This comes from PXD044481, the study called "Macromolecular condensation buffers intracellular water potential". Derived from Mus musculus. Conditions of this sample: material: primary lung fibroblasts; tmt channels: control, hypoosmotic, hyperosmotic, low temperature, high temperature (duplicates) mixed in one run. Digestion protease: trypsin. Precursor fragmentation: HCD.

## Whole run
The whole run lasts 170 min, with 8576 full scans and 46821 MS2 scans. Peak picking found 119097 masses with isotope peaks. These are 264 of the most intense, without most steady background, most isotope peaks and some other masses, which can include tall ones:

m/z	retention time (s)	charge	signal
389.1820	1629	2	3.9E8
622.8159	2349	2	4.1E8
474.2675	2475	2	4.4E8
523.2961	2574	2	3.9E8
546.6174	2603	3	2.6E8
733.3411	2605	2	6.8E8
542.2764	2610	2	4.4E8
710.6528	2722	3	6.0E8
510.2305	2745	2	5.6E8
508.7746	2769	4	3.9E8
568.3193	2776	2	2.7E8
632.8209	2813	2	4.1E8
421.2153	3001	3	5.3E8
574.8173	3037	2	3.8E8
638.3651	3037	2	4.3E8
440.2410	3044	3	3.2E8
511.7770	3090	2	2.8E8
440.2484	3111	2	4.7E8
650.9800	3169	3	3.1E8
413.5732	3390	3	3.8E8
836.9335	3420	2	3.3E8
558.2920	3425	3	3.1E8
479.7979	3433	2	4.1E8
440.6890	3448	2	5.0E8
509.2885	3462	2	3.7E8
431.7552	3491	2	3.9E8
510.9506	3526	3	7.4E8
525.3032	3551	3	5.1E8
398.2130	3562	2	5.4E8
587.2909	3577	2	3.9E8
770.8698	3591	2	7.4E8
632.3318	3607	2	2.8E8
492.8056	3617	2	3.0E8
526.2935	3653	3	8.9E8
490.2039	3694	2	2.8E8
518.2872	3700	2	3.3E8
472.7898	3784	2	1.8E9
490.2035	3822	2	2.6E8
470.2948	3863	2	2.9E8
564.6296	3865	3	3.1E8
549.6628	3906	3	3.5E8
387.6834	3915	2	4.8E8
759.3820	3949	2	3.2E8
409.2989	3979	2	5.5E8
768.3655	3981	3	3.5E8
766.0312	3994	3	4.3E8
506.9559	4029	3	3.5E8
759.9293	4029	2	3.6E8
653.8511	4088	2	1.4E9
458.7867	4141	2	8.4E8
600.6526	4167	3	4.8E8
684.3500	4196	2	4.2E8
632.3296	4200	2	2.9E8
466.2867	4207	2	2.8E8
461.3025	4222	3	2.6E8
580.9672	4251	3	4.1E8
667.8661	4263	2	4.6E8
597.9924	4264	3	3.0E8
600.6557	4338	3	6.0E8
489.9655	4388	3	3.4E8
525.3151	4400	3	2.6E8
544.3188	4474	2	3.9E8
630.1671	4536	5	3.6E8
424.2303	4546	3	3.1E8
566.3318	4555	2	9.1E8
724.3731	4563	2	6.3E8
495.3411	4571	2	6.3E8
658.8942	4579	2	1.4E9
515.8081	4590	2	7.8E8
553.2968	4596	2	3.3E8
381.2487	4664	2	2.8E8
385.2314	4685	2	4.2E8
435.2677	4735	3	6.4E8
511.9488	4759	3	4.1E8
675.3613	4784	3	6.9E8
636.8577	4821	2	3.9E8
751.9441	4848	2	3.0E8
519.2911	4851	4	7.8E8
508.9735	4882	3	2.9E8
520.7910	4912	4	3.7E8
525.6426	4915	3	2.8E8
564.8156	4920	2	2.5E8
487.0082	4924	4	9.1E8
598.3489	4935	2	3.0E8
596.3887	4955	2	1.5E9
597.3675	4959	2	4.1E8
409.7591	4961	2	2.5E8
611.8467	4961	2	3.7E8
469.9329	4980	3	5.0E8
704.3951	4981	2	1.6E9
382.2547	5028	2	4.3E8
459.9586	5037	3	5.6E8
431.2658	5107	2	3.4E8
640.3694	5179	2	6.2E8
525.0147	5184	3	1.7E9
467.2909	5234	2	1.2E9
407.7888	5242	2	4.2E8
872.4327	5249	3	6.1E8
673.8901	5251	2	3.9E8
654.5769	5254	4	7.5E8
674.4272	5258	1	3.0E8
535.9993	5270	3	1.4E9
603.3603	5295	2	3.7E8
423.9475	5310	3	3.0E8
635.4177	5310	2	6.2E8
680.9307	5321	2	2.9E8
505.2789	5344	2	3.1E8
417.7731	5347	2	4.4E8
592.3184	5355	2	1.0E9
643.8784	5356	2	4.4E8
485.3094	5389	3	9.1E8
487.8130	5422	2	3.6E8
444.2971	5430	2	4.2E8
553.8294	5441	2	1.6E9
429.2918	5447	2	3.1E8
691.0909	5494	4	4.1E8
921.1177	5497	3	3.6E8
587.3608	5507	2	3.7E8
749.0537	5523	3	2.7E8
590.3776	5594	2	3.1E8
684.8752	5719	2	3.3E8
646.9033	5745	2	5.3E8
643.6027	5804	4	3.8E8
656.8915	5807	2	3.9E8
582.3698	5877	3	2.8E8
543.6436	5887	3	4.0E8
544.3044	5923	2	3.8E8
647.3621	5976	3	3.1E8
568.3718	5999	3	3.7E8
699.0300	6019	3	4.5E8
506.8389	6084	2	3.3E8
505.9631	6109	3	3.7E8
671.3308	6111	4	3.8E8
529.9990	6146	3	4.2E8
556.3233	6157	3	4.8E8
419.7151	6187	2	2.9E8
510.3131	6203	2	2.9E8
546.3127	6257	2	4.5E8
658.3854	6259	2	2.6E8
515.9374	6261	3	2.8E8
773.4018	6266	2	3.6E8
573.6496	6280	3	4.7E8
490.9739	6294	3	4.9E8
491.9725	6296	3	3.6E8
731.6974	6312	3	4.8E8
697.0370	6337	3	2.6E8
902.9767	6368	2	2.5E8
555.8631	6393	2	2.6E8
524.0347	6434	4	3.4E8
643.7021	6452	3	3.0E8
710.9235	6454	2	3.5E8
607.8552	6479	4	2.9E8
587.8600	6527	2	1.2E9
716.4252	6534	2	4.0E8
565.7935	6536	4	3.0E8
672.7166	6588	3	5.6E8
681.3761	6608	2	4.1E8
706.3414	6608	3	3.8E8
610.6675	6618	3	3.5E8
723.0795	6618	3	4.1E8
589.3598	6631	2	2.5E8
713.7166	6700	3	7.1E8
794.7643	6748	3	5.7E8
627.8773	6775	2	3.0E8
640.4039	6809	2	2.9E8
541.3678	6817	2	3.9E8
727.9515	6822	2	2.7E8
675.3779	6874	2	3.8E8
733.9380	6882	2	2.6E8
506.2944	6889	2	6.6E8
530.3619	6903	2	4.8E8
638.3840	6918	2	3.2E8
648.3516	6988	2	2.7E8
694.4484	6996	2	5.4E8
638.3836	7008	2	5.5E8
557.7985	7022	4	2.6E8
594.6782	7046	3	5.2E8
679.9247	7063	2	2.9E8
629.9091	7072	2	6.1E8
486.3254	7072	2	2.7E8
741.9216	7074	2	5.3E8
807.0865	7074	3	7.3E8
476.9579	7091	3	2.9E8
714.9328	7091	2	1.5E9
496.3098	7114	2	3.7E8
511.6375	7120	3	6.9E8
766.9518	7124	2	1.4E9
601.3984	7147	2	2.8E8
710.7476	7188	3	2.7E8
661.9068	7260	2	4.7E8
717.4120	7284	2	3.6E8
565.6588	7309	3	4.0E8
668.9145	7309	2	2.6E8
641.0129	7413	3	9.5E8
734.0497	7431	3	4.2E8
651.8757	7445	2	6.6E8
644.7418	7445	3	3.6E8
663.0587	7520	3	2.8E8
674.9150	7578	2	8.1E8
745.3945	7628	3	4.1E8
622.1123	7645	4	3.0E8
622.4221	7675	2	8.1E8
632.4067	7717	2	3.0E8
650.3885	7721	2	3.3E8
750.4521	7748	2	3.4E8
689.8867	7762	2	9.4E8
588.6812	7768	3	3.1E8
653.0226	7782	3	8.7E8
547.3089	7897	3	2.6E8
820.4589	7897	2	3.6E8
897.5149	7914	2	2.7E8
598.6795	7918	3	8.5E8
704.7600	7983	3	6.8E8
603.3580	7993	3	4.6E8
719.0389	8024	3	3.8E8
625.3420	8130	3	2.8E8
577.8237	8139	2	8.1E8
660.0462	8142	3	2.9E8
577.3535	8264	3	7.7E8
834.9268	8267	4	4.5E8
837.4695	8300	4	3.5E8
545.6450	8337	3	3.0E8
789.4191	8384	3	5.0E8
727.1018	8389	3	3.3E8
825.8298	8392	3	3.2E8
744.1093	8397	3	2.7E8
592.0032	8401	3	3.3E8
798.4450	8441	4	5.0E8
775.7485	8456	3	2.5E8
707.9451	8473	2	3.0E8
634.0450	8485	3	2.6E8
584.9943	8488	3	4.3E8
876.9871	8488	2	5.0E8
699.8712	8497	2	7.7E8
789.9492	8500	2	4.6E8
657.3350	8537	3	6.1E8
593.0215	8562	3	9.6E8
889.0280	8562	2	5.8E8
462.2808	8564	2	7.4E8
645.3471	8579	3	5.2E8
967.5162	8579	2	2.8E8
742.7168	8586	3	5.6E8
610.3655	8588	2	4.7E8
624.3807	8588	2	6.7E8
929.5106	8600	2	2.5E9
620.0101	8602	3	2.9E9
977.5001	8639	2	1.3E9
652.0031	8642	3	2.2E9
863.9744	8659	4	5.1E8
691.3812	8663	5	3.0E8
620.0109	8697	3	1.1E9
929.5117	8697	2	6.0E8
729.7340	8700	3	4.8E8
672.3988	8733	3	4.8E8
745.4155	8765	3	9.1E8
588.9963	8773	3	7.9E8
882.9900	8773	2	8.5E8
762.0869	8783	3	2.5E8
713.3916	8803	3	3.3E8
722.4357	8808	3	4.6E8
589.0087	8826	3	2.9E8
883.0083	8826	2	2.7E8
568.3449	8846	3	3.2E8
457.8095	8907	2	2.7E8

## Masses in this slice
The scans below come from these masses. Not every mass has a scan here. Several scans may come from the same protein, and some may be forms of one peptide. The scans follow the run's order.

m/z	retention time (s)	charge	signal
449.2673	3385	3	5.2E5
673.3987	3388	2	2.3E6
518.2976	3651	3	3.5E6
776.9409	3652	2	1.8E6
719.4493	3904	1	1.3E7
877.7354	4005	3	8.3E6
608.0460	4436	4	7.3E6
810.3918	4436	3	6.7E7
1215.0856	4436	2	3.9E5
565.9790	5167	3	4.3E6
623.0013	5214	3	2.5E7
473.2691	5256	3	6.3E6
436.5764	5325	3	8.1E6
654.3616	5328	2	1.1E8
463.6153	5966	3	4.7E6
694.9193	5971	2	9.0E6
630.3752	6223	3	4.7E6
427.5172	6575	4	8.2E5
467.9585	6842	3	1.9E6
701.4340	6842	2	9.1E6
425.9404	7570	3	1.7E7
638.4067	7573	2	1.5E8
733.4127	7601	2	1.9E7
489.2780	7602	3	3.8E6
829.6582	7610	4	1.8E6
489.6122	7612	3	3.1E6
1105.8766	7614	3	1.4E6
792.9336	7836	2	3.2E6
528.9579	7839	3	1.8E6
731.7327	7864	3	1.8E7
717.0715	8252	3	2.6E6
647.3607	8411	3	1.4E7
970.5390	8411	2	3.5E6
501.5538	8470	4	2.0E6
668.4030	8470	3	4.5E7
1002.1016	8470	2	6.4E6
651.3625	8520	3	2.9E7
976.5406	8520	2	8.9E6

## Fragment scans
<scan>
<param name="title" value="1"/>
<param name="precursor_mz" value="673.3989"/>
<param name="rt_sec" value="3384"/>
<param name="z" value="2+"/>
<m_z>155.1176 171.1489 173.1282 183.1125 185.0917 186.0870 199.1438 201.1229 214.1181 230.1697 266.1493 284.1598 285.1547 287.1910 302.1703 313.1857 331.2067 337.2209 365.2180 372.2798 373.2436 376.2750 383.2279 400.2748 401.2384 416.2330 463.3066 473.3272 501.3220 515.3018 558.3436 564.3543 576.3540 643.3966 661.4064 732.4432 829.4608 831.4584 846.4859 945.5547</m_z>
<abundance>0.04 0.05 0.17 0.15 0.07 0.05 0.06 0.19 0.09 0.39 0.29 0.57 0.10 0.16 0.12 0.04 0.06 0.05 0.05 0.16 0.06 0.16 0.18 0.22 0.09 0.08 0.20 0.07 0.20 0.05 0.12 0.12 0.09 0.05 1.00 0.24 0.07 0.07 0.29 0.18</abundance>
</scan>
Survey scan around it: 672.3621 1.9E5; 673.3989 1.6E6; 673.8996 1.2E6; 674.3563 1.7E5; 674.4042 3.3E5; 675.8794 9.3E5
Candidate peptides:
#1 VTTVVNAPTSK[TMT6plex], 99%
Identified fragments: 171.1489 [VV-CO internal], 173.1282 [a2+], 183.1125 [b2-H2O+], 186.0870 [NA internal], 199.1438 [VV internal], 201.1229 [b2+], 214.1181 [VN internal], 230.1697 [cleaved tag], 284.1598 [b3-H2O+], 285.1547 [VNA internal], 302.1703 [b3+], 313.1857 [VVN internal], 373.2436 [a4+], 376.2750 [y1+], 383.2279 [b4-H2O+], 401.2384 [b4+], 463.3066 [y2+], 564.3543 [y3+], 643.3966 [y4-H2O+], 661.4064 [y4+], 732.4432 [y5+], 829.4608 [y6-NH3+], 846.4859 [y6+], 945.5547 [y7+]

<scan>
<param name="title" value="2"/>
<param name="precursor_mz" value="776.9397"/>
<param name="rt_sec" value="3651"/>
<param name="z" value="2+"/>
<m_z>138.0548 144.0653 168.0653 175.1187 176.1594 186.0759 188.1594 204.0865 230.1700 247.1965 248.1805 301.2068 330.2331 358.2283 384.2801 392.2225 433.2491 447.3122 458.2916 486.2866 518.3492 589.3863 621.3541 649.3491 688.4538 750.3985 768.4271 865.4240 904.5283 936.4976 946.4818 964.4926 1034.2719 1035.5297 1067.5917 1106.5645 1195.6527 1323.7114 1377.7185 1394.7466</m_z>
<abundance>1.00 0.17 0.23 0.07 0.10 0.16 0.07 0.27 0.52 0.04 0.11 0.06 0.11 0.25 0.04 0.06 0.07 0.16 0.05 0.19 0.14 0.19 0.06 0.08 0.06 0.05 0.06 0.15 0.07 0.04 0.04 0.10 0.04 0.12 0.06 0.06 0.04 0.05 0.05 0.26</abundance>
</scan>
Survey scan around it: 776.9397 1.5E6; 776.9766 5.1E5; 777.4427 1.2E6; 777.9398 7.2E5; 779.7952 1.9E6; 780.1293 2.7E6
Candidate peptides:
#1 [TMT6plex]-QQYTN[Deamidated]QLAK[TMT6plex], 99%
Identified fragments: 230.1700 [cleaved tag], 330.2331 [a1+], 358.2283 [b1+], 447.3122 [y2+], 458.2916 [a2+], 486.2866 [b2+], 621.3541 [a3+], 649.3491 [b3+], 688.4538 [y4+], 750.3985 [b4+], 768.4271 [precursor-NH3++], 865.4240 [b5+], 904.5283 [y6+], 1067.5917 [y7+], 1106.5645 [b7+], 1195.6527 [y8+]

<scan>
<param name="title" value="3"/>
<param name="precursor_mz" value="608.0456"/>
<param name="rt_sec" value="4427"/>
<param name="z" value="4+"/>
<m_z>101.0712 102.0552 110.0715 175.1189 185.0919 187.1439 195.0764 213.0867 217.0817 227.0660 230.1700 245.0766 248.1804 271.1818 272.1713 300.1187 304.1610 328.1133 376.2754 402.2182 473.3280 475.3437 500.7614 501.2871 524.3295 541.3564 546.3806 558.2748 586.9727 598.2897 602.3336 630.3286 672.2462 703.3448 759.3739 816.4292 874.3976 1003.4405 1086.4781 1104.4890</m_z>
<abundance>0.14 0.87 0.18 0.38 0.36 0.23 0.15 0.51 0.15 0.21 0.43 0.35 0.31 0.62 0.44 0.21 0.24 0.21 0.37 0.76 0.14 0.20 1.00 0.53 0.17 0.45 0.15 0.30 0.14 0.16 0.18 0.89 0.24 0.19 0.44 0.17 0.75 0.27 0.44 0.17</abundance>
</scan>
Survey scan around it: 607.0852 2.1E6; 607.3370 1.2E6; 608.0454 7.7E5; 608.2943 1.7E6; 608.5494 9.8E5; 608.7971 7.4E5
Candidate peptides:
#1 [TMT6plex]-GDVEEDETIPDSEQDIRPR, 99%
Identified fragments: 101.0712 [immonium Q], 102.0552 [immonium E], 175.1189 [y1+], 185.0919 [PD-CO internal], 213.0867 [PD internal], 217.0817 [SE internal], 227.0660 [ED-H2O internal], 230.1700 [cleaved tag], 245.0766 [ED internal], 271.1818 [y4++], 272.1713 [y2+], 300.1187 [PDS internal], 402.2182 [b2+], 500.7614 [y8++], 501.2871 [b3+], 524.3295 [y4-NH3+], 541.3564 [y4+], 558.2748 [y9++], 598.2897 [y10-NH3++], 602.3336 [a4+], 630.3286 [b4+], 672.2462 [PDSEQD internal], 759.3739 [b5+], 874.3976 [b6+], 1003.4405 [b7+], 1086.4781 [b8-H2O+], 1104.4890 [b8+]

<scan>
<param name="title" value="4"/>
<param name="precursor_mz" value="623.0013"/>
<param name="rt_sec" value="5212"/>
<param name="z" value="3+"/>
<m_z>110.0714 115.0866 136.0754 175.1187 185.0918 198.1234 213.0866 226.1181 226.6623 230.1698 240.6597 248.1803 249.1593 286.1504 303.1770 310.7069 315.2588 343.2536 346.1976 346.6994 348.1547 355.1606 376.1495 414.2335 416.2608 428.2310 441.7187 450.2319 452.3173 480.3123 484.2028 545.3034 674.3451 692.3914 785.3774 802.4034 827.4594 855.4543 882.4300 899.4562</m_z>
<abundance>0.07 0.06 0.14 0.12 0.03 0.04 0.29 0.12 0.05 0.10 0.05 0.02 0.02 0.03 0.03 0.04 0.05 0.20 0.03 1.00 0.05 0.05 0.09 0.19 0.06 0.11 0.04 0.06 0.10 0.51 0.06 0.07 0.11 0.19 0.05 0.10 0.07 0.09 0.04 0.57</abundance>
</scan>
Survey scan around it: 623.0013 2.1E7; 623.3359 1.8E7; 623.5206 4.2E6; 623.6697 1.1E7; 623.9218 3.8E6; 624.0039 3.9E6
Candidate peptides:
#1 [TMT6plex]-LHPDYIPQEELQR, 99%
Identified fragments: 110.0714 [immonium H], 136.0754 [immonium Y], 175.1187 [y1+], 185.0918 [PD-CO internal], 198.1234 [PQ-CO internal], 213.0866 [PD internal], 226.1181 [PQ internal], 230.1698 [cleaved tag], 240.6597 [b2++], 286.1504 [y2-NH3+], 303.1770 [y2+], 315.2588 [a1+], 343.2536 [b1+], 346.6994 [b4++], 355.1606 [PQE internal], 376.1495 [PDY internal], 416.2608 [y3+], 428.2310 [b5++], 441.7187 [y7-NH3++], 450.2319 [y7++], 452.3173 [a2+], 480.3123 [b2+], 484.2028 [PQEE internal], 545.3034 [y4+], 674.3451 [y5+], 692.3914 [b4+], 785.3774 [y6-NH3+], 802.4034 [y6+], 827.4594 [a5+], 855.4543 [b5+], 882.4300 [y7-NH3+], 899.4562 [y7+]

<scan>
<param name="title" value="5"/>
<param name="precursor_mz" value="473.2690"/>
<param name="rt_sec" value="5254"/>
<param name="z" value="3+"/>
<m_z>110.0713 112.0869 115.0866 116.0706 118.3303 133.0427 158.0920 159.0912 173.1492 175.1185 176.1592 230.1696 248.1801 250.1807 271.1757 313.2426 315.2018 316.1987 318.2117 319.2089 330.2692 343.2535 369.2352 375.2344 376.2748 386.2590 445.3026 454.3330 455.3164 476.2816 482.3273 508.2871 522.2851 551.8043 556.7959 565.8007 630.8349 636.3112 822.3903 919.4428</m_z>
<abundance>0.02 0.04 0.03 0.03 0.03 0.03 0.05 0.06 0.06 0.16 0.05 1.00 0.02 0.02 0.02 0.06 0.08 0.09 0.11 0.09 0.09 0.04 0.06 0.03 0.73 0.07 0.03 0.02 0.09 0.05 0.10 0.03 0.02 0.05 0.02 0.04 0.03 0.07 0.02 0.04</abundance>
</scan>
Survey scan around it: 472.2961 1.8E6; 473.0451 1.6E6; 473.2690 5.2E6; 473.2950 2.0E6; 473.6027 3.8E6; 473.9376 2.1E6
Candidate peptides:
#1 [TMT6plex]-IRPWC[Carbamidomethyl]TSLR, 99%
Identified fragments: 112.0869 [immonium R-NH3], 133.0427 [immonium C(cam)], 158.0920 [y1-NH3+], 159.0912 [immonium W], 175.1185 [y1+], 230.1696 [cleaved tag], 250.1807 [b2++], 271.1757 [y2-NH3+], 343.2535 [b1+], 375.2344 [y3+], 476.2816 [y4+], 482.3273 [b2-NH3+], 522.2851 [b6++], 556.7959 [b7-H2O++], 565.8007 [b7++], 636.3112 [y5+], 822.3903 [y6+], 919.4428 [y7+]

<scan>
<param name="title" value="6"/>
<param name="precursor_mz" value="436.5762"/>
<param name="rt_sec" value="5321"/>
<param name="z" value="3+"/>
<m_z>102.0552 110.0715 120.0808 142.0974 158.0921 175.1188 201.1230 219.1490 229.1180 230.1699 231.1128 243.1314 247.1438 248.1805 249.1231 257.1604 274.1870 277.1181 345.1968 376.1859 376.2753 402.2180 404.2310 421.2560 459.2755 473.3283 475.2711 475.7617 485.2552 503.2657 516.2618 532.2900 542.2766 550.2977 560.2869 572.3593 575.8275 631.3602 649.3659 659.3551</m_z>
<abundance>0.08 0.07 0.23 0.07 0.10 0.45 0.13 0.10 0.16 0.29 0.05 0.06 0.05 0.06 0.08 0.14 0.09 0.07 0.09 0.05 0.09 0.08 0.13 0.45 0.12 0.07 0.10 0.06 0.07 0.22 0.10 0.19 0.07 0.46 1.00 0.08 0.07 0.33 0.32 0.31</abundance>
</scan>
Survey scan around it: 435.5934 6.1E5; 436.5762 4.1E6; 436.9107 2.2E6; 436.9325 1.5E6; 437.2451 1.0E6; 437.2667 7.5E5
Candidate peptides:
#1 [TMT6plex]-DGTGVVEFVR, 99%
Identified fragments: 102.0552 [immonium E], 120.0808 [immonium F], 158.0921 [y1-NH3+], 175.1188 [y1+], 201.1230 [VE-CO internal], 219.1490 [FV-CO internal], 229.1180 [VE internal], 230.1699 [cleaved tag], 247.1438 [FV internal], 249.1231 [EF-CO internal], 257.1604 [y2-NH3+], 274.1870 [y2+], 277.1181 [EF internal], 345.1968 [b1+], 376.1859 [VEF internal], 402.2180 [b2+], 404.2310 [y3-NH3+], 421.2560 [y3+], 475.2711 [a3+], 485.2552 [b3-H2O+], 503.2657 [b3+], 532.2900 [y4-H2O+], 542.2766 [b4-H2O+], 550.2977 [y4+], 560.2869 [b4+], 631.3602 [y5-H2O+], 649.3659 [y5+], 659.3551 [b5+]

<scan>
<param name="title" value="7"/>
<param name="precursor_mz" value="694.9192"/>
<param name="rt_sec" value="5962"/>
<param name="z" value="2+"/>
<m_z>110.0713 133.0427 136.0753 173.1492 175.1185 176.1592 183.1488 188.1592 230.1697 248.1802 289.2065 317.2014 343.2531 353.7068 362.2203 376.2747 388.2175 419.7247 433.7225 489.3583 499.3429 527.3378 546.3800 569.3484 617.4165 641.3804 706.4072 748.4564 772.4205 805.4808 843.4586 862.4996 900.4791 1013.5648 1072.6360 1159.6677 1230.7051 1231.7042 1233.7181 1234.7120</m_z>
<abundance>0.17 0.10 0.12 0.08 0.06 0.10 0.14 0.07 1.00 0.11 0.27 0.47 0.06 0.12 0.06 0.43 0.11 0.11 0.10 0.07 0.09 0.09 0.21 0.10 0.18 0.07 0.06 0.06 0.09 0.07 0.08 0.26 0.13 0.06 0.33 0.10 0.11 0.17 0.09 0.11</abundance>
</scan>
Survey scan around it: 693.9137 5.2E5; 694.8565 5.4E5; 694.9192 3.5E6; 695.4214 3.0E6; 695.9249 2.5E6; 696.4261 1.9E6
Candidate peptides:
#1 [TMT6plex]-SPIGGMAGIK[TMT6plex], 99%
Identified fragments: 230.1697 [cleaved tag], 289.2065 [a1+], 317.2014 [b1+], 376.2747 [y1+], 489.3583 [y2+], 499.3429 [a3+], 527.3378 [b3+], 546.3800 [y3+], 617.4165 [y4+], 641.3804 [b5+], 748.4564 [y5+], 772.4205 [b6+], 805.4808 [y6+], 843.4586 [b7+], 862.4996 [y7+], 900.4791 [b8+], 1013.5648 [b9+], 1072.6360 [y9+]

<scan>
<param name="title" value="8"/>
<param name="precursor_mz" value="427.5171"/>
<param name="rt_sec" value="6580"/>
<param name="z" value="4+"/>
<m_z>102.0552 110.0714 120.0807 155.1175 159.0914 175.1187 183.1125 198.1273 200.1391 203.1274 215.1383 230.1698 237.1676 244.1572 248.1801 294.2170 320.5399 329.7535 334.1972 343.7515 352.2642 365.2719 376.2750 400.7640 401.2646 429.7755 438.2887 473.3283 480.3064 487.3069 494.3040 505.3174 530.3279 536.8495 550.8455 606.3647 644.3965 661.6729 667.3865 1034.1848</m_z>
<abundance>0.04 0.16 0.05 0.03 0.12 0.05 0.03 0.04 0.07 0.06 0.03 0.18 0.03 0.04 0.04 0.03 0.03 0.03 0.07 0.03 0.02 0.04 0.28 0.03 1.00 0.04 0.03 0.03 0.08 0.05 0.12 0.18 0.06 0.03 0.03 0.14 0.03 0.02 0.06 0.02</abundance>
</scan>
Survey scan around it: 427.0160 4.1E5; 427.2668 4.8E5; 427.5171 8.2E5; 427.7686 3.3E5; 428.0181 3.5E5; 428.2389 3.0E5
Candidate peptides:
#1 [TMT6plex]-K[TMT6plex]VDWLTEK[TMT6plex] with an M+1 precursor, 99%
Identified fragments: 102.0552 [immonium E], 159.0914 [immonium W], 215.1383 [LT internal], 230.1698 [cleaved tag], 244.1572 [y2-H2O++], 294.2170 [b1++], 343.7515 [b2++], 376.2750 [y1+], 401.2646 [b3++], 487.3069 [y2-H2O+], 494.3040 [b4++], 505.3174 [y2+], 550.8455 [b5++], 606.3647 [y3+]

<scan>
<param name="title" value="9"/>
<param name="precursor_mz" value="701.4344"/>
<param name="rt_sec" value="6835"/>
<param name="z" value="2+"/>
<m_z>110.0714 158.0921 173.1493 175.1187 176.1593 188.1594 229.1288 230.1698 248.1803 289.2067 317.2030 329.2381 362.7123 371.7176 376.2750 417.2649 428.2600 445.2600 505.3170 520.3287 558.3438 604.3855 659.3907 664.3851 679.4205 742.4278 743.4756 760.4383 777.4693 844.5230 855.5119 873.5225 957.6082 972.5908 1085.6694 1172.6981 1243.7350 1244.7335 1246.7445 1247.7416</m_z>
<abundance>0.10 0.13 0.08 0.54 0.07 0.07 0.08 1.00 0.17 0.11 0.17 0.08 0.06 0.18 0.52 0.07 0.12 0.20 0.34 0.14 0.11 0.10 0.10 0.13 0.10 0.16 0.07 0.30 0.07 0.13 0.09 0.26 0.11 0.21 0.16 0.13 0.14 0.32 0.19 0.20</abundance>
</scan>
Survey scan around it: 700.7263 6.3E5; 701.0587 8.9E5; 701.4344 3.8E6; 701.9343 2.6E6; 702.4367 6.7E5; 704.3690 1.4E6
Candidate peptides:
#1 [TMT6plex]-SQLTTIVLAAR, 99%
Identified fragments: 158.0921 [y1-NH3+], 175.1187 [y1+], 229.1288 [y2-NH3+], 230.1698 [cleaved tag], 289.2067 [a1+], 317.2030 [b1+], 417.2649 [a2+], 445.2600 [b2+], 558.3438 [b3+], 659.3907 [b4+], 742.4278 [b5-H2O+], 743.4756 [y7+], 760.4383 [b5+], 844.5230 [y8+], 855.5119 [b6-H2O+], 873.5225 [b6+], 957.6082 [y9+], 972.5908 [b7+], 1085.6694 [b8+]

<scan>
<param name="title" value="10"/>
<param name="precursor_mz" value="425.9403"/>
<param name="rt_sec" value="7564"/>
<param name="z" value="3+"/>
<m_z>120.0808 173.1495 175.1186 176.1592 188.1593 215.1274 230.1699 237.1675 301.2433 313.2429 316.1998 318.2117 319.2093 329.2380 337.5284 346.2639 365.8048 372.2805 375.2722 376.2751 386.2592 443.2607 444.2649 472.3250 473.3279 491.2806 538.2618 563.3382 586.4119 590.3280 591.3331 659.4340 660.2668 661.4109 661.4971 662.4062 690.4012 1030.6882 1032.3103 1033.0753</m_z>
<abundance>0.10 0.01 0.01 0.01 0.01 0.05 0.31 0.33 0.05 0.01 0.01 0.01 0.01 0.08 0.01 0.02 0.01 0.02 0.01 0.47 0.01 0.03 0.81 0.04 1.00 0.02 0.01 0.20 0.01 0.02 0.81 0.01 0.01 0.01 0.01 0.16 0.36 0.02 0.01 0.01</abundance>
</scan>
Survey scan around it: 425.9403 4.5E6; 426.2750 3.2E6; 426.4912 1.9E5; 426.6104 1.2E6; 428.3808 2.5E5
Candidate peptides:
#1 [TMT6plex]-VDFVIPK[TMT6plex], 99%
Identified fragments: 120.0808 [immonium F], 230.1699 [cleaved tag], 237.1675 [y2++], 301.2433 [a1+], 329.2380 [b1+], 376.2751 [y1+], 444.2649 [b2+], 473.3279 [y2+], 563.3382 [a3+], 586.4119 [y3+], 591.3331 [b3+], 662.4062 [a4+], 690.4012 [b4+]

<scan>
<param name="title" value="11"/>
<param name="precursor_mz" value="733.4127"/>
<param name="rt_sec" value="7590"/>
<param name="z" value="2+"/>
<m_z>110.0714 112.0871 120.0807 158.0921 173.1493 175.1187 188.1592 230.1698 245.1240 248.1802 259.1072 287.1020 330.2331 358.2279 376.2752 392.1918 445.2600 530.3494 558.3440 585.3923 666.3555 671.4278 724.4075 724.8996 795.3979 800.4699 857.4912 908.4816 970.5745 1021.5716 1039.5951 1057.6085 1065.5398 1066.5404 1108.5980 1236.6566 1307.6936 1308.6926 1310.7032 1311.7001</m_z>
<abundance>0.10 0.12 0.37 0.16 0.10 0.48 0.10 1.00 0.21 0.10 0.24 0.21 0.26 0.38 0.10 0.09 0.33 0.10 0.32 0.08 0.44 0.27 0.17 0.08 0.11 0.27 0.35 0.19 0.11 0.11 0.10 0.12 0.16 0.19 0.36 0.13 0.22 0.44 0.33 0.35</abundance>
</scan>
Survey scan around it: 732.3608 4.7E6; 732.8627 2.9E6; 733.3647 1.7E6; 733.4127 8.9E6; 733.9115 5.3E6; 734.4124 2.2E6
Candidate peptides:
#1 [TMT6plex]-QSILEGLSFSR, 99%
Identified fragments: 112.0871 [immonium R-NH3], 120.0807 [immonium F], 158.0921 [y1-NH3+], 175.1187 [y1+], 230.1698 [cleaved tag], 245.1240 [y2-NH3+], 330.2331 [a1+], 358.2279 [b1+], 392.1918 [y3-NH3+], 445.2600 [b2+], 530.3494 [a3+], 558.3440 [b3+], 666.3555 [y6+], 671.4278 [b4+], 724.4075 [precursor-H2O++], 724.8996 [precursor-NH3++], 795.3979 [y7+], 800.4699 [b5+], 857.4912 [b6+], 908.4816 [y8+], 970.5745 [b7+], 1021.5716 [y9+], 1039.5951 [b8-H2O+], 1057.6085 [b8+], 1108.5980 [y10+]

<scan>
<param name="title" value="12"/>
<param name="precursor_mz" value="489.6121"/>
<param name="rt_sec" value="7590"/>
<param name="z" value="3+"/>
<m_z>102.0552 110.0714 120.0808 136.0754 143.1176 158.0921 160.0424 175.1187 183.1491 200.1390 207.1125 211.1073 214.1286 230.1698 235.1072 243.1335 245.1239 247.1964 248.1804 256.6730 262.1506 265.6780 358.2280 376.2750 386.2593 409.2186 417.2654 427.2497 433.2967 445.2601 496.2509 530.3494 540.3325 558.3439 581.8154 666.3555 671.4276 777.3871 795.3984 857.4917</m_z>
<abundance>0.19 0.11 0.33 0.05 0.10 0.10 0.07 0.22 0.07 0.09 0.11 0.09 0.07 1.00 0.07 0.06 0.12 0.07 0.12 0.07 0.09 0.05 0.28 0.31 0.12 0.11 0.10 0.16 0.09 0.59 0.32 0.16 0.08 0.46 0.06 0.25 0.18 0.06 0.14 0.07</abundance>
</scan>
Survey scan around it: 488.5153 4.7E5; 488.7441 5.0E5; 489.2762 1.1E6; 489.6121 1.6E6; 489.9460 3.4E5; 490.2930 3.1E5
Candidate peptides:
#1 [TMT6plex]-QSILEGLSFSR with an M+1 precursor, 99%
Identified fragments: 102.0552 [immonium E], 120.0808 [immonium F], 158.0921 [y1-NH3+], 175.1187 [y1+], 207.1125 [SF-CO internal], 230.1698 [cleaved tag], 235.1072 [SF internal], 243.1335 [LE internal], 245.1239 [y2-NH3+], 262.1506 [y2+], 358.2280 [b1+], 409.2186 [y3+], 417.2654 [a2+], 427.2497 [b2-H2O+], 445.2601 [b2+], 496.2509 [y4+], 530.3494 [a3+], 540.3325 [b3-H2O+], 558.3439 [b3+], 666.3555 [y6+], 671.4276 [b4+], 777.3871 [y7-H2O+], 795.3984 [y7+], 857.4917 [b6+]

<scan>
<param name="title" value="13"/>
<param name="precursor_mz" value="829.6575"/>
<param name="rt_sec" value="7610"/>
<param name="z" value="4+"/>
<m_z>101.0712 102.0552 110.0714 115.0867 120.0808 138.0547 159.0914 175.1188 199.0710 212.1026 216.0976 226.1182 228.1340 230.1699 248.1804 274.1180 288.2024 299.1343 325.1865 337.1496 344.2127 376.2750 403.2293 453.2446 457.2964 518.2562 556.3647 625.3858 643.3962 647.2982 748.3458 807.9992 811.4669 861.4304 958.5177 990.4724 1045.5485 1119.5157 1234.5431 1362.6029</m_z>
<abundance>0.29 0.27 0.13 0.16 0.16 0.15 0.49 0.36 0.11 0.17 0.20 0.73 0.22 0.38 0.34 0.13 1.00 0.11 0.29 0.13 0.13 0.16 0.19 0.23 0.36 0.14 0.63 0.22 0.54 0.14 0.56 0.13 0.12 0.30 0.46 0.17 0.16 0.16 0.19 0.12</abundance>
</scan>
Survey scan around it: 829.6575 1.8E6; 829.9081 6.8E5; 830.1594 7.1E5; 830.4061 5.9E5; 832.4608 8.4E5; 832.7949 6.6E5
Candidate peptides:
#1 [TMT6plex]-NLVSWESQTQPQVQVQDEEITEDDLR, 99%
Identified fragments: 101.0712 [immonium Q], 102.0552 [immonium E], 159.0914 [immonium W], 175.1188 [y1+], 216.0976 [SQ internal], 226.1182 [QP internal], 228.1340 [QV internal], 230.1699 [cleaved tag], 274.1180 [SW internal], 288.2024 [y2+], 325.1865 [PQV internal], 344.2127 [b1+], 403.2293 [y3+], 453.2446 [QPQV internal], 457.2964 [b2+], 518.2562 [y4+], 556.3647 [b3+], 625.3858 [b4-H2O+], 643.3962 [b4+], 647.2982 [y5+], 748.3458 [y6+], 811.4669 [b5-H2O+], 861.4304 [y7+], 958.5177 [b6+], 990.4724 [y8+], 1045.5485 [b7+], 1119.5157 [y9+], 1234.5431 [y10+], 1362.6029 [y11+]

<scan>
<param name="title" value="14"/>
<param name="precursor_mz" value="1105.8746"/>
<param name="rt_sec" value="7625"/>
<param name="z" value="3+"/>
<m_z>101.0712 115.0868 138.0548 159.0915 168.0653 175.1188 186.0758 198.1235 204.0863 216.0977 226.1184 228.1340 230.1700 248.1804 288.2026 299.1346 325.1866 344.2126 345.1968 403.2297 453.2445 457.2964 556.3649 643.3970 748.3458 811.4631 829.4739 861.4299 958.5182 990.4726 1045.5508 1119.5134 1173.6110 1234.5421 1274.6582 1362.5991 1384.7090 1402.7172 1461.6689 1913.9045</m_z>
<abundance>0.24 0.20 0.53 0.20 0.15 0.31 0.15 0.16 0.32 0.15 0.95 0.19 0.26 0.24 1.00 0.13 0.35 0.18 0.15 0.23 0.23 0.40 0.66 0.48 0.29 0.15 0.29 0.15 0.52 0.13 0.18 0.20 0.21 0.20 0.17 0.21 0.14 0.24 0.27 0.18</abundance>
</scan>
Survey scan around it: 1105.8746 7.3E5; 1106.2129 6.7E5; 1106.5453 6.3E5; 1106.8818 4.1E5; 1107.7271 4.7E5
Same neutral mass as scan 13, at another charge and at about the same time. The peaks in common include scan 13's y2+, y3+, y6+, y7+, y8+, y9+, y10+ and y11+.
Candidate peptides:
#1 [TMT6plex]-NLVSWESQTQPQVQVQDEEITEDDLR, 99%
Identified fragments: 101.0712 [immonium Q], 159.0915 [immonium W], 175.1188 [y1+], 198.1235 [QP-CO internal], 216.0977 [SQ internal], 226.1184 [QP internal], 228.1340 [QV internal], 230.1700 [cleaved tag], 288.2026 [y2+], 325.1866 [PQV internal], 344.2126 [b1+], 403.2297 [y3+], 453.2445 [QPQV internal], 457.2964 [b2+], 556.3649 [b3+], 643.3970 [b4+], 748.3458 [y6+], 811.4631 [b5-H2O+], 829.4739 [b5+], 861.4299 [y7+], 958.5182 [b6+], 990.4726 [y8+], 1045.5508 [b7+], 1119.5134 [y9+], 1173.6110 [b8+], 1234.5421 [y10+], 1274.6582 [b9+], 1362.5991 [y11+], 1384.7090 [b10-H2O+], 1402.7172 [b10+], 1461.6689 [y12+], 1913.9045 [y16+]

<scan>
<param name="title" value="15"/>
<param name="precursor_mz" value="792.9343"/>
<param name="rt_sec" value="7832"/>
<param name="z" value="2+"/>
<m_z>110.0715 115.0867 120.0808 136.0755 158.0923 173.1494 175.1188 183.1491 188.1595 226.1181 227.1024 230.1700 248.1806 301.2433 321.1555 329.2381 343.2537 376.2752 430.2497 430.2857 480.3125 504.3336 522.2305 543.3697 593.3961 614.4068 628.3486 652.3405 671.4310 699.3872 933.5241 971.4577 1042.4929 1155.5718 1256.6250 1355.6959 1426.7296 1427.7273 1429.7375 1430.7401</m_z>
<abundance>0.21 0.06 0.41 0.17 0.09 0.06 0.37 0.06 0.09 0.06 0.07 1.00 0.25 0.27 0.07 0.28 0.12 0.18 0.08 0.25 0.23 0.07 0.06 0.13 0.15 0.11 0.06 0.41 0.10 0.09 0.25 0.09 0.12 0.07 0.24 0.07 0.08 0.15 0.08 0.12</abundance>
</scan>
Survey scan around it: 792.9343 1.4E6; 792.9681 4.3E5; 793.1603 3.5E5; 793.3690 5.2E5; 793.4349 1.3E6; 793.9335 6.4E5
Candidate peptides:
#1 [TMT6plex]-VTIAGFDLNSYR, 99%
Identified fragments: 120.0808 [immonium F], 136.0755 [immonium Y], 158.0923 [y1-NH3+], 175.1188 [y1+], 230.1700 [cleaved tag], 301.2433 [a1+], 321.1555 [y2-NH3+], 329.2381 [b1+], 430.2857 [b2+], 522.2305 [y4-NH3+], 543.3697 [b3+], 614.4068 [b4+], 652.3405 [y5+], 671.4310 [b5+], 933.5241 [b7+], 971.4577 [y8+], 1042.4929 [y9+], 1155.5718 [y10+], 1256.6250 [y11+]

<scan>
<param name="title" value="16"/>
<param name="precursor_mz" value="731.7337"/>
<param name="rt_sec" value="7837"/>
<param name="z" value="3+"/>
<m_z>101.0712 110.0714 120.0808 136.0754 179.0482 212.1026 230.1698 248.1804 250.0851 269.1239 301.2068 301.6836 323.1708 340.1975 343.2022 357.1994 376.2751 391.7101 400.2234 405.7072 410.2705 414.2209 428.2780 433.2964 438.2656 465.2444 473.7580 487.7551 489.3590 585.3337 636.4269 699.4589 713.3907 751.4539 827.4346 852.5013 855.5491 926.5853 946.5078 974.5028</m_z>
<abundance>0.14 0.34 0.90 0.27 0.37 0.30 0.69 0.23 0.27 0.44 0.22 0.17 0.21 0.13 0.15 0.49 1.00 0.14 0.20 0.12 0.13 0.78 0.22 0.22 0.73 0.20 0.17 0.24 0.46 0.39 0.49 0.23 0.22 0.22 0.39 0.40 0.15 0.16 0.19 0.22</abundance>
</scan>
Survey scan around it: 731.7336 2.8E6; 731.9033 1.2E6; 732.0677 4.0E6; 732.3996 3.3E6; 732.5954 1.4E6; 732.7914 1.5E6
Candidate peptides:
#1 [TMT6plex]-AHFQNFPNGVTDFIK[TMT6plex], 99%
Identified fragments: 101.0712 [immonium Q], 110.0714 [immonium H], 120.0808 [immonium F], 212.1026 [PN internal], 230.1698 [cleaved tag], 269.1239 [PNG internal], 301.2068 [b1+], 357.1994 [b4++], 376.2751 [y1+], 405.7072 [b5-NH3++], 410.2705 [a2+], 414.2209 [b5++], 438.2656 [b2+], 487.7551 [b6++], 489.3590 [y2+], 585.3337 [b3+], 636.4269 [y3+], 713.3907 [b4+], 751.4539 [y4+], 827.4346 [b5+], 852.5013 [y5+], 946.5078 [a6+], 974.5028 [b6+]

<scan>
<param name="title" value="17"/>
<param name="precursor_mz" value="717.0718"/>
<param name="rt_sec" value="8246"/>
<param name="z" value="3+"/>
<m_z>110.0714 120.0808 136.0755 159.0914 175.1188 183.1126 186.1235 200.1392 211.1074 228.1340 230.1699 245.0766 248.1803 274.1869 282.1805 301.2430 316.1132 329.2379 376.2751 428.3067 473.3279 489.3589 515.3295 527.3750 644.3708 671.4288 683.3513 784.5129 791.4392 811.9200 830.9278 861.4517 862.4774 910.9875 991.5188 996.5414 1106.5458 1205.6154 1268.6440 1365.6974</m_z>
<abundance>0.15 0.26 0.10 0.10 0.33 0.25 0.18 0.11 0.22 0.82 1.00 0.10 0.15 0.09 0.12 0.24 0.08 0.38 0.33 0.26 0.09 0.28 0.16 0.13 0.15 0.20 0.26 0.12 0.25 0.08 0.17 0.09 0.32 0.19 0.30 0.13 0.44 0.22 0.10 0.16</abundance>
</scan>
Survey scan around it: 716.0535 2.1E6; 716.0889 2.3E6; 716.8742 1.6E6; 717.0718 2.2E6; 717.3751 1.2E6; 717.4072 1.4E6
Candidate peptides:
#1 [TMT6plex]-VVVSGLPPSGSWQDLK[TMT6plex], carrying a sodium ion in place of a proton (+21.982 Da) at an undetermined site, 90%
Identified fragments: 159.0914 [immonium W], 230.1699 [cleaved tag], 301.2430 [a1+], 329.2379 [b1+], 376.2751 [y1+], 428.3067 [b2+], 489.3589 [y2+], 527.3750 [b3+], 671.4288 [b5+], 683.3513 [y10++], 784.5129 [b6+], 811.9200 [y13++], 861.4517 [y14++], 910.9875 [y15++], 1268.6440 [y9+], 1365.6974 [y10+]

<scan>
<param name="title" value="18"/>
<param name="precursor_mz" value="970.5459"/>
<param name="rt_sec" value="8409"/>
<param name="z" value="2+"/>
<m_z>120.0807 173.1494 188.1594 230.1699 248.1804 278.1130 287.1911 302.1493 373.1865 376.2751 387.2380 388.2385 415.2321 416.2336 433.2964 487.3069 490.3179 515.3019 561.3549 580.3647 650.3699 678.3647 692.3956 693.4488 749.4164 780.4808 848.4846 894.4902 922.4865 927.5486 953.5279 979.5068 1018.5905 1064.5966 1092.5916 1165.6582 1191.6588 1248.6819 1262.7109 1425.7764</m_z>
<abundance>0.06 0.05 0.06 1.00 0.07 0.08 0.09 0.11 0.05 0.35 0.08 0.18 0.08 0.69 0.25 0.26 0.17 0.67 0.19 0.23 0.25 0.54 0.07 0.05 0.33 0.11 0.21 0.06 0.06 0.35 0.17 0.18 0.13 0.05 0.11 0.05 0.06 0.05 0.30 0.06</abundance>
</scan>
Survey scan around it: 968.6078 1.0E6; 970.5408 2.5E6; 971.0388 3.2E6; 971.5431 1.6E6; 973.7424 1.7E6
Candidate peptides:
#1 [TMT6plex]-GEVYPFGIVGMANK[TMT6plex], 90%
Identified fragments: 120.0807 [immonium F], 230.1699 [cleaved tag], 287.1911 [b1+], 302.1493 [PFG internal], 376.2751 [y1+], 388.2385 [a2+], 415.2321 [PFGI internal], 416.2336 [b2+], 487.3069 [a3+], 490.3179 [y2+], 515.3019 [b3+], 561.3549 [y3+], 650.3699 [a4+], 678.3647 [b4+], 692.3956 [y4+], 749.4164 [y5+], 848.4846 [y6+], 894.4902 [a6+], 922.4865 [b6+], 979.5068 [b7+], 1018.5905 [y8+], 1064.5966 [a8+], 1092.5916 [b8+], 1165.6582 [y9+], 1191.6588 [b9+], 1248.6819 [b10+], 1262.7109 [y10+], 1425.7764 [y11+]

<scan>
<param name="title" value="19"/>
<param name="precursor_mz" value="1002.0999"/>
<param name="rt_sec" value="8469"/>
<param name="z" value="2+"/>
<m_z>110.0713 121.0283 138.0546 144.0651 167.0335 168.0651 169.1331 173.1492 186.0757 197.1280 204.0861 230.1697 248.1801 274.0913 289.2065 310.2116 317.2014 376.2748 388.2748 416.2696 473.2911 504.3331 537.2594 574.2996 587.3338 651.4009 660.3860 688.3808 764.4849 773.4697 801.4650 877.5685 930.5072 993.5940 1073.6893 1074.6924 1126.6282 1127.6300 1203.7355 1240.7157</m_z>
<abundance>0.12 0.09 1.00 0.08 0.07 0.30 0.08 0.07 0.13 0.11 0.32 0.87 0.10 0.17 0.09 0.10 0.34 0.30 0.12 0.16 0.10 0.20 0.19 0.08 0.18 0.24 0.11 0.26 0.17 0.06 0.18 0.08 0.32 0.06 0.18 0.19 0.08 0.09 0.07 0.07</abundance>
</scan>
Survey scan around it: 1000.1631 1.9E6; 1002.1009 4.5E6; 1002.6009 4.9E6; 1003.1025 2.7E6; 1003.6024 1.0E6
Candidate peptides:
#1 [TMT6plex]-SVGNTIEPVILFQK[TMT6plex], 99%
Identified fragments: 169.1331 [PV-CO internal], 197.1280 [PV internal], 230.1697 [cleaved tag], 289.2065 [a1+], 310.2116 [PVI internal], 317.2014 [b1+], 376.2748 [y1+], 388.2748 [a2+], 416.2696 [b2+], 473.2911 [b3+], 504.3331 [y2+], 587.3338 [b4+], 651.4009 [y3+], 660.3860 [a5+], 688.3808 [b5+], 764.4849 [y4+], 773.4697 [a6+], 801.4650 [b6+], 877.5685 [y5+], 930.5072 [b7+], 993.5940 [precursor-NH3++], 1073.6893 [y7+], 1074.6924 [y7+ isotope], 1126.6282 [b9+], 1127.6300 [b9+ isotope]

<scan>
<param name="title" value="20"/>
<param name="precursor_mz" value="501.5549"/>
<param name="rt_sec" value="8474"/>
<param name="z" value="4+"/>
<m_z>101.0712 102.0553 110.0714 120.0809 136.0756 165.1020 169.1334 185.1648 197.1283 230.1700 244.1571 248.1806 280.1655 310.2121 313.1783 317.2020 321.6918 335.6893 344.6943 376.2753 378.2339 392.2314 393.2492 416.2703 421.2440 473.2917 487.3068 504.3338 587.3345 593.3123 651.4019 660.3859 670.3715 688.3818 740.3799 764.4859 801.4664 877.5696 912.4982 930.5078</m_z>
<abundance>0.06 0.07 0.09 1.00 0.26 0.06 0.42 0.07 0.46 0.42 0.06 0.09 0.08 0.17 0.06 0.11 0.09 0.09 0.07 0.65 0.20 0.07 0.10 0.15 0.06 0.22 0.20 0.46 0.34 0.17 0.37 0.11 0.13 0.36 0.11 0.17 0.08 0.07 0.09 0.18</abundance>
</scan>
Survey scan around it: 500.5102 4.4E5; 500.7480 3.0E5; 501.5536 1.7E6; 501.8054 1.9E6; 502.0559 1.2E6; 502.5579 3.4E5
The same neutral mass as scan 19, at another charge and at about the same time. Recurring here: that scan's b5+, b6+, b7+, y1+, y2+, y3+, y4+ and y5+.
Candidate peptides:
#1 [TMT6plex]-SVGNTIEPVILFQK[TMT6plex], 99%
Identified fragments: 101.0712 [immonium Q], 102.0553 [immonium E], 120.0809 [immonium F], 169.1334 [PV-CO internal], 197.1283 [PV internal], 230.1700 [cleaved tag], 244.1571 [y2-NH3++], 310.2121 [PVI internal], 317.2020 [b1+], 376.2753 [y1+], 416.2703 [b2+], 473.2917 [b3+], 487.3068 [y2-NH3+], 504.3338 [y2+], 587.3345 [b4+], 651.4019 [y3+], 660.3859 [a5+], 670.3715 [b5-H2O+], 688.3818 [b5+], 764.4859 [y4+], 801.4664 [b6+], 877.5696 [y5+], 912.4982 [b7-H2O+], 930.5078 [b7+]

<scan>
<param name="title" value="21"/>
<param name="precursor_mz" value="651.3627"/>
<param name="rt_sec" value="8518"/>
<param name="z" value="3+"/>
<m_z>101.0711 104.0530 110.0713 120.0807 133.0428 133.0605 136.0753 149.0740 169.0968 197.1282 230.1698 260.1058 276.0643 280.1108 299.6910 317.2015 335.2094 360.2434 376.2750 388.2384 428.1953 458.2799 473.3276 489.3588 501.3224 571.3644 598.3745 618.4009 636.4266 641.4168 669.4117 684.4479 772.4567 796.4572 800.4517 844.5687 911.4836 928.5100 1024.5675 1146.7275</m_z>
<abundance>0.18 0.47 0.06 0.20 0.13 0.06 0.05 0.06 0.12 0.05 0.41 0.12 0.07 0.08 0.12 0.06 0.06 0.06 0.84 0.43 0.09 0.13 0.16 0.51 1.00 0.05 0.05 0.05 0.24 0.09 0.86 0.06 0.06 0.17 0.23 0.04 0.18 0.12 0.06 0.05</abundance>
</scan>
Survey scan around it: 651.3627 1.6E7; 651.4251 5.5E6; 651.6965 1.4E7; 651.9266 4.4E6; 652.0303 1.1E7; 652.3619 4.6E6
Candidate peptides:
#1 [TMT6plex]-SAIPAMQLDC[Carbamidomethyl]FIK[TMT6plex], 99%
Identified fragments: 101.0711 [immonium Q], 104.0530 [immonium M], 120.0807 [immonium F], 133.0428 [immonium C(cam)], 169.0968 [PA internal], 230.1698 [cleaved tag], 260.1058 [MQ internal], 276.0643 [DC[Carbamidomethyl] internal], 317.2015 [b1+], 360.2434 [a2+], 376.2750 [y1+], 388.2384 [b2+], 428.1953 [PAMQ internal], 473.3276 [a3+], 489.3588 [y2+], 501.3224 [b3+], 598.3745 [b4+], 636.4266 [y3+], 641.4168 [a5+], 669.4117 [b5+], 772.4567 [a6+], 796.4572 [y4+], 800.4517 [b6+], 911.4836 [y5+], 928.5100 [b7+], 1024.5675 [y6+]

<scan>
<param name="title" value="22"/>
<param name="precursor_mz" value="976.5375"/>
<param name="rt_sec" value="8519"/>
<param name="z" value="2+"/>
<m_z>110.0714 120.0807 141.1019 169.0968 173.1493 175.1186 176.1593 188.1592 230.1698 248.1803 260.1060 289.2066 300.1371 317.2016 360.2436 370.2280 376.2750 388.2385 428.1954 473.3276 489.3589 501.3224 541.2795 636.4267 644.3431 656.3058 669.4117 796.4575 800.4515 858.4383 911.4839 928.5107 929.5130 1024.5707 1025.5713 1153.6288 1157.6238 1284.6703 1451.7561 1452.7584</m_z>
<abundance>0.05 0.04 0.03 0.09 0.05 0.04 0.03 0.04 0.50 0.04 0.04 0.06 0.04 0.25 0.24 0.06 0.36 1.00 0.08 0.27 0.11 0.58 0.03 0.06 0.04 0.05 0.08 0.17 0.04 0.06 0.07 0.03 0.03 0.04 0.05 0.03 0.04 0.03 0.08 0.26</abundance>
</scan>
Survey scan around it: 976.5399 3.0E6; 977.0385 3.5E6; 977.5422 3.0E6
Same neutral mass as scan 21, at another charge and at about the same time. Shared peaks include scan 21's b6+, b7+, y1+, y2+, y3+, y4+, y5+ and y6+.
Candidate peptides:
#1 [TMT6plex]-SAIPAMQLDC[Carbamidomethyl]FIK[TMT6plex], 99%
Identified fragments: 120.0807 [immonium F], 141.1019 [PA-CO internal], 169.0968 [PA internal], 230.1698 [cleaved tag], 260.1060 [MQ internal], 289.2066 [a1+], 300.1371 [PAM internal], 317.2016 [b1+], 360.2436 [a2+], 370.2280 [b2-H2O+], 376.2750 [y1+], 388.2385 [b2+], 428.1954 [PAMQ internal], 473.3276 [a3+], 489.3589 [y2+], 501.3224 [b3+], 541.2795 [PAMQL internal], 636.4267 [y3+], 656.3058 [PAMQLD internal], 669.4117 [b5+], 796.4575 [y4+], 800.4515 [b6+], 911.4839 [y5+], 928.5107 [b7+], 929.5130 [b7+ isotope], 1024.5707 [y6+], 1025.5713 [y6+ isotope], 1451.7561 [y10+]

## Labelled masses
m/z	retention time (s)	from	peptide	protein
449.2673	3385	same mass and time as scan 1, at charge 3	VTTVVNAPTSK[TMT6plex]	Micall2
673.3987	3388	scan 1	VTTVVNAPTSK[TMT6plex]	Micall2
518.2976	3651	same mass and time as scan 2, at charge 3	[TMT6plex]-QQYTN[Deamidated]QLAK[TMT6plex]	Stx7
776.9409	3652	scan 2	[TMT6plex]-QQYTN[Deamidated]QLAK[TMT6plex]	Stx7
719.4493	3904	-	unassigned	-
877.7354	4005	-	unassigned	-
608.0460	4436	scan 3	[TMT6plex]-GDVEEDETIPDSEQDIRPR	Tnpo1
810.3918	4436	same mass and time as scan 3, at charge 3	[TMT6plex]-GDVEEDETIPDSEQDIRPR	Tnpo1
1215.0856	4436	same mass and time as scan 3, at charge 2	[TMT6plex]-GDVEEDETIPDSEQDIRPR	Tnpo1
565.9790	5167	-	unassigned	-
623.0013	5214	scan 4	[TMT6plex]-LHPDYIPQEELQR	Micall2
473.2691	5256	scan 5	[TMT6plex]-IRPWC[Carbamidomethyl]TSLR	Tnpo1 (or a close relative)
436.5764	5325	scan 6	[TMT6plex]-DGTGVVEFVR	Srsf1
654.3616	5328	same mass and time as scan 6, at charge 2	[TMT6plex]-DGTGVVEFVR	Srsf1
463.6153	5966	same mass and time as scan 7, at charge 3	[TMT6plex]-SPIGGMAGIK[TMT6plex]	Micall2
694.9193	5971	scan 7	[TMT6plex]-SPIGGMAGIK[TMT6plex]	Micall2
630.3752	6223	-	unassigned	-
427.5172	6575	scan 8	[TMT6plex]-K[TMT6plex]VDWLTEK[TMT6plex] with an M+1 precursor	Eif4a1 (or a close relative)
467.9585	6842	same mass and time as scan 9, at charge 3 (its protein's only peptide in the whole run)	[TMT6plex]-SQLTTIVLAAR	Tmem165 (rests on one peptide)
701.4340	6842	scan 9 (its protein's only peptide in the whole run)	[TMT6plex]-SQLTTIVLAAR	Tmem165 (rests on one peptide)
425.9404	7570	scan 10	[TMT6plex]-VDFVIPK[TMT6plex]	Csde1
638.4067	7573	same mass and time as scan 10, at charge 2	[TMT6plex]-VDFVIPK[TMT6plex]	Csde1
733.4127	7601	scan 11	[TMT6plex]-QSILEGLSFSR	FAM120A
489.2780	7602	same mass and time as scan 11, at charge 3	[TMT6plex]-QSILEGLSFSR	FAM120A
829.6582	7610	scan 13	[TMT6plex]-NLVSWESQTQPQVQVQDEEITEDDLR	Stx7
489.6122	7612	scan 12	[TMT6plex]-QSILEGLSFSR with an M+1 precursor	FAM120A
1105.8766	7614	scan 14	[TMT6plex]-NLVSWESQTQPQVQVQDEEITEDDLR	Stx7
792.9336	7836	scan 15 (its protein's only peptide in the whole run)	[TMT6plex]-VTIAGFDLNSYR	Tpst1 (rests on one peptide)
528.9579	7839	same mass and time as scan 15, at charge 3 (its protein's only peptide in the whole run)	[TMT6plex]-VTIAGFDLNSYR	Tpst1 (rests on one peptide)
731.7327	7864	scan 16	[TMT6plex]-AHFQNFPNGVTDFIK[TMT6plex]	Tnpo1
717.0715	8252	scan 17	[TMT6plex]-VVVSGLPPSGSWQDLK[TMT6plex] + a sodium ion in place of a proton (+21.982 Da) (site open)	Srsf1
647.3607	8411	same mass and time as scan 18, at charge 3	[TMT6plex]-GEVYPFGIVGMANK[TMT6plex]	Csde1
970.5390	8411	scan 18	[TMT6plex]-GEVYPFGIVGMANK[TMT6plex]	Csde1
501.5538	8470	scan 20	[TMT6plex]-SVGNTIEPVILFQK[TMT6plex]	Map1b
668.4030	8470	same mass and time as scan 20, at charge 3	[TMT6plex]-SVGNTIEPVILFQK[TMT6plex]	Map1b
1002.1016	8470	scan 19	[TMT6plex]-SVGNTIEPVILFQK[TMT6plex]	Map1b
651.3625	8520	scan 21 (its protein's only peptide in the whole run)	[TMT6plex]-SAIPAMQLDC[Carbamidomethyl]FIK[TMT6plex]	Pef1 (rests on one peptide)
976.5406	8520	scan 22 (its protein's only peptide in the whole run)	[TMT6plex]-SAIPAMQLDC[Carbamidomethyl]FIK[TMT6plex]	Pef1 (rests on one peptide)

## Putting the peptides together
- Scans 1, 4 and 7: 3 peptides of MICAL-like protein 2 (Micall2, Q3TN34). These scans cover residues 110-119, 513-523 and 836-848 of its 1009 residues.
- Scans 2, 13 and 14: 2 peptides of Syntaxin-7 (Stx7, O70439). These scans cover residues 56-64 and 141-166 of its 261 residues.
- Scans 3, 5 and 16: 3 peptides of Transportin-1 (Tnpo1, Q8BFY9). These scans cover residues 86-100, 328-346 and 802-810 of its 898 residues. 1 of the peptides could also come from a close relative.
- Scans 6 and 17: 2 peptides of Serine/arginine-rich splicing factor 1 (Srsf1, Q6PDM2). These scans cover residues 123-138 and 155-164 of its 248 residues.
- Scans 10 and 18: 2 peptides of Cold shock domain-containing protein E1 (Csde1, Q91W50). These scans cover residues 289-295 and 629-642 of its 798 residues.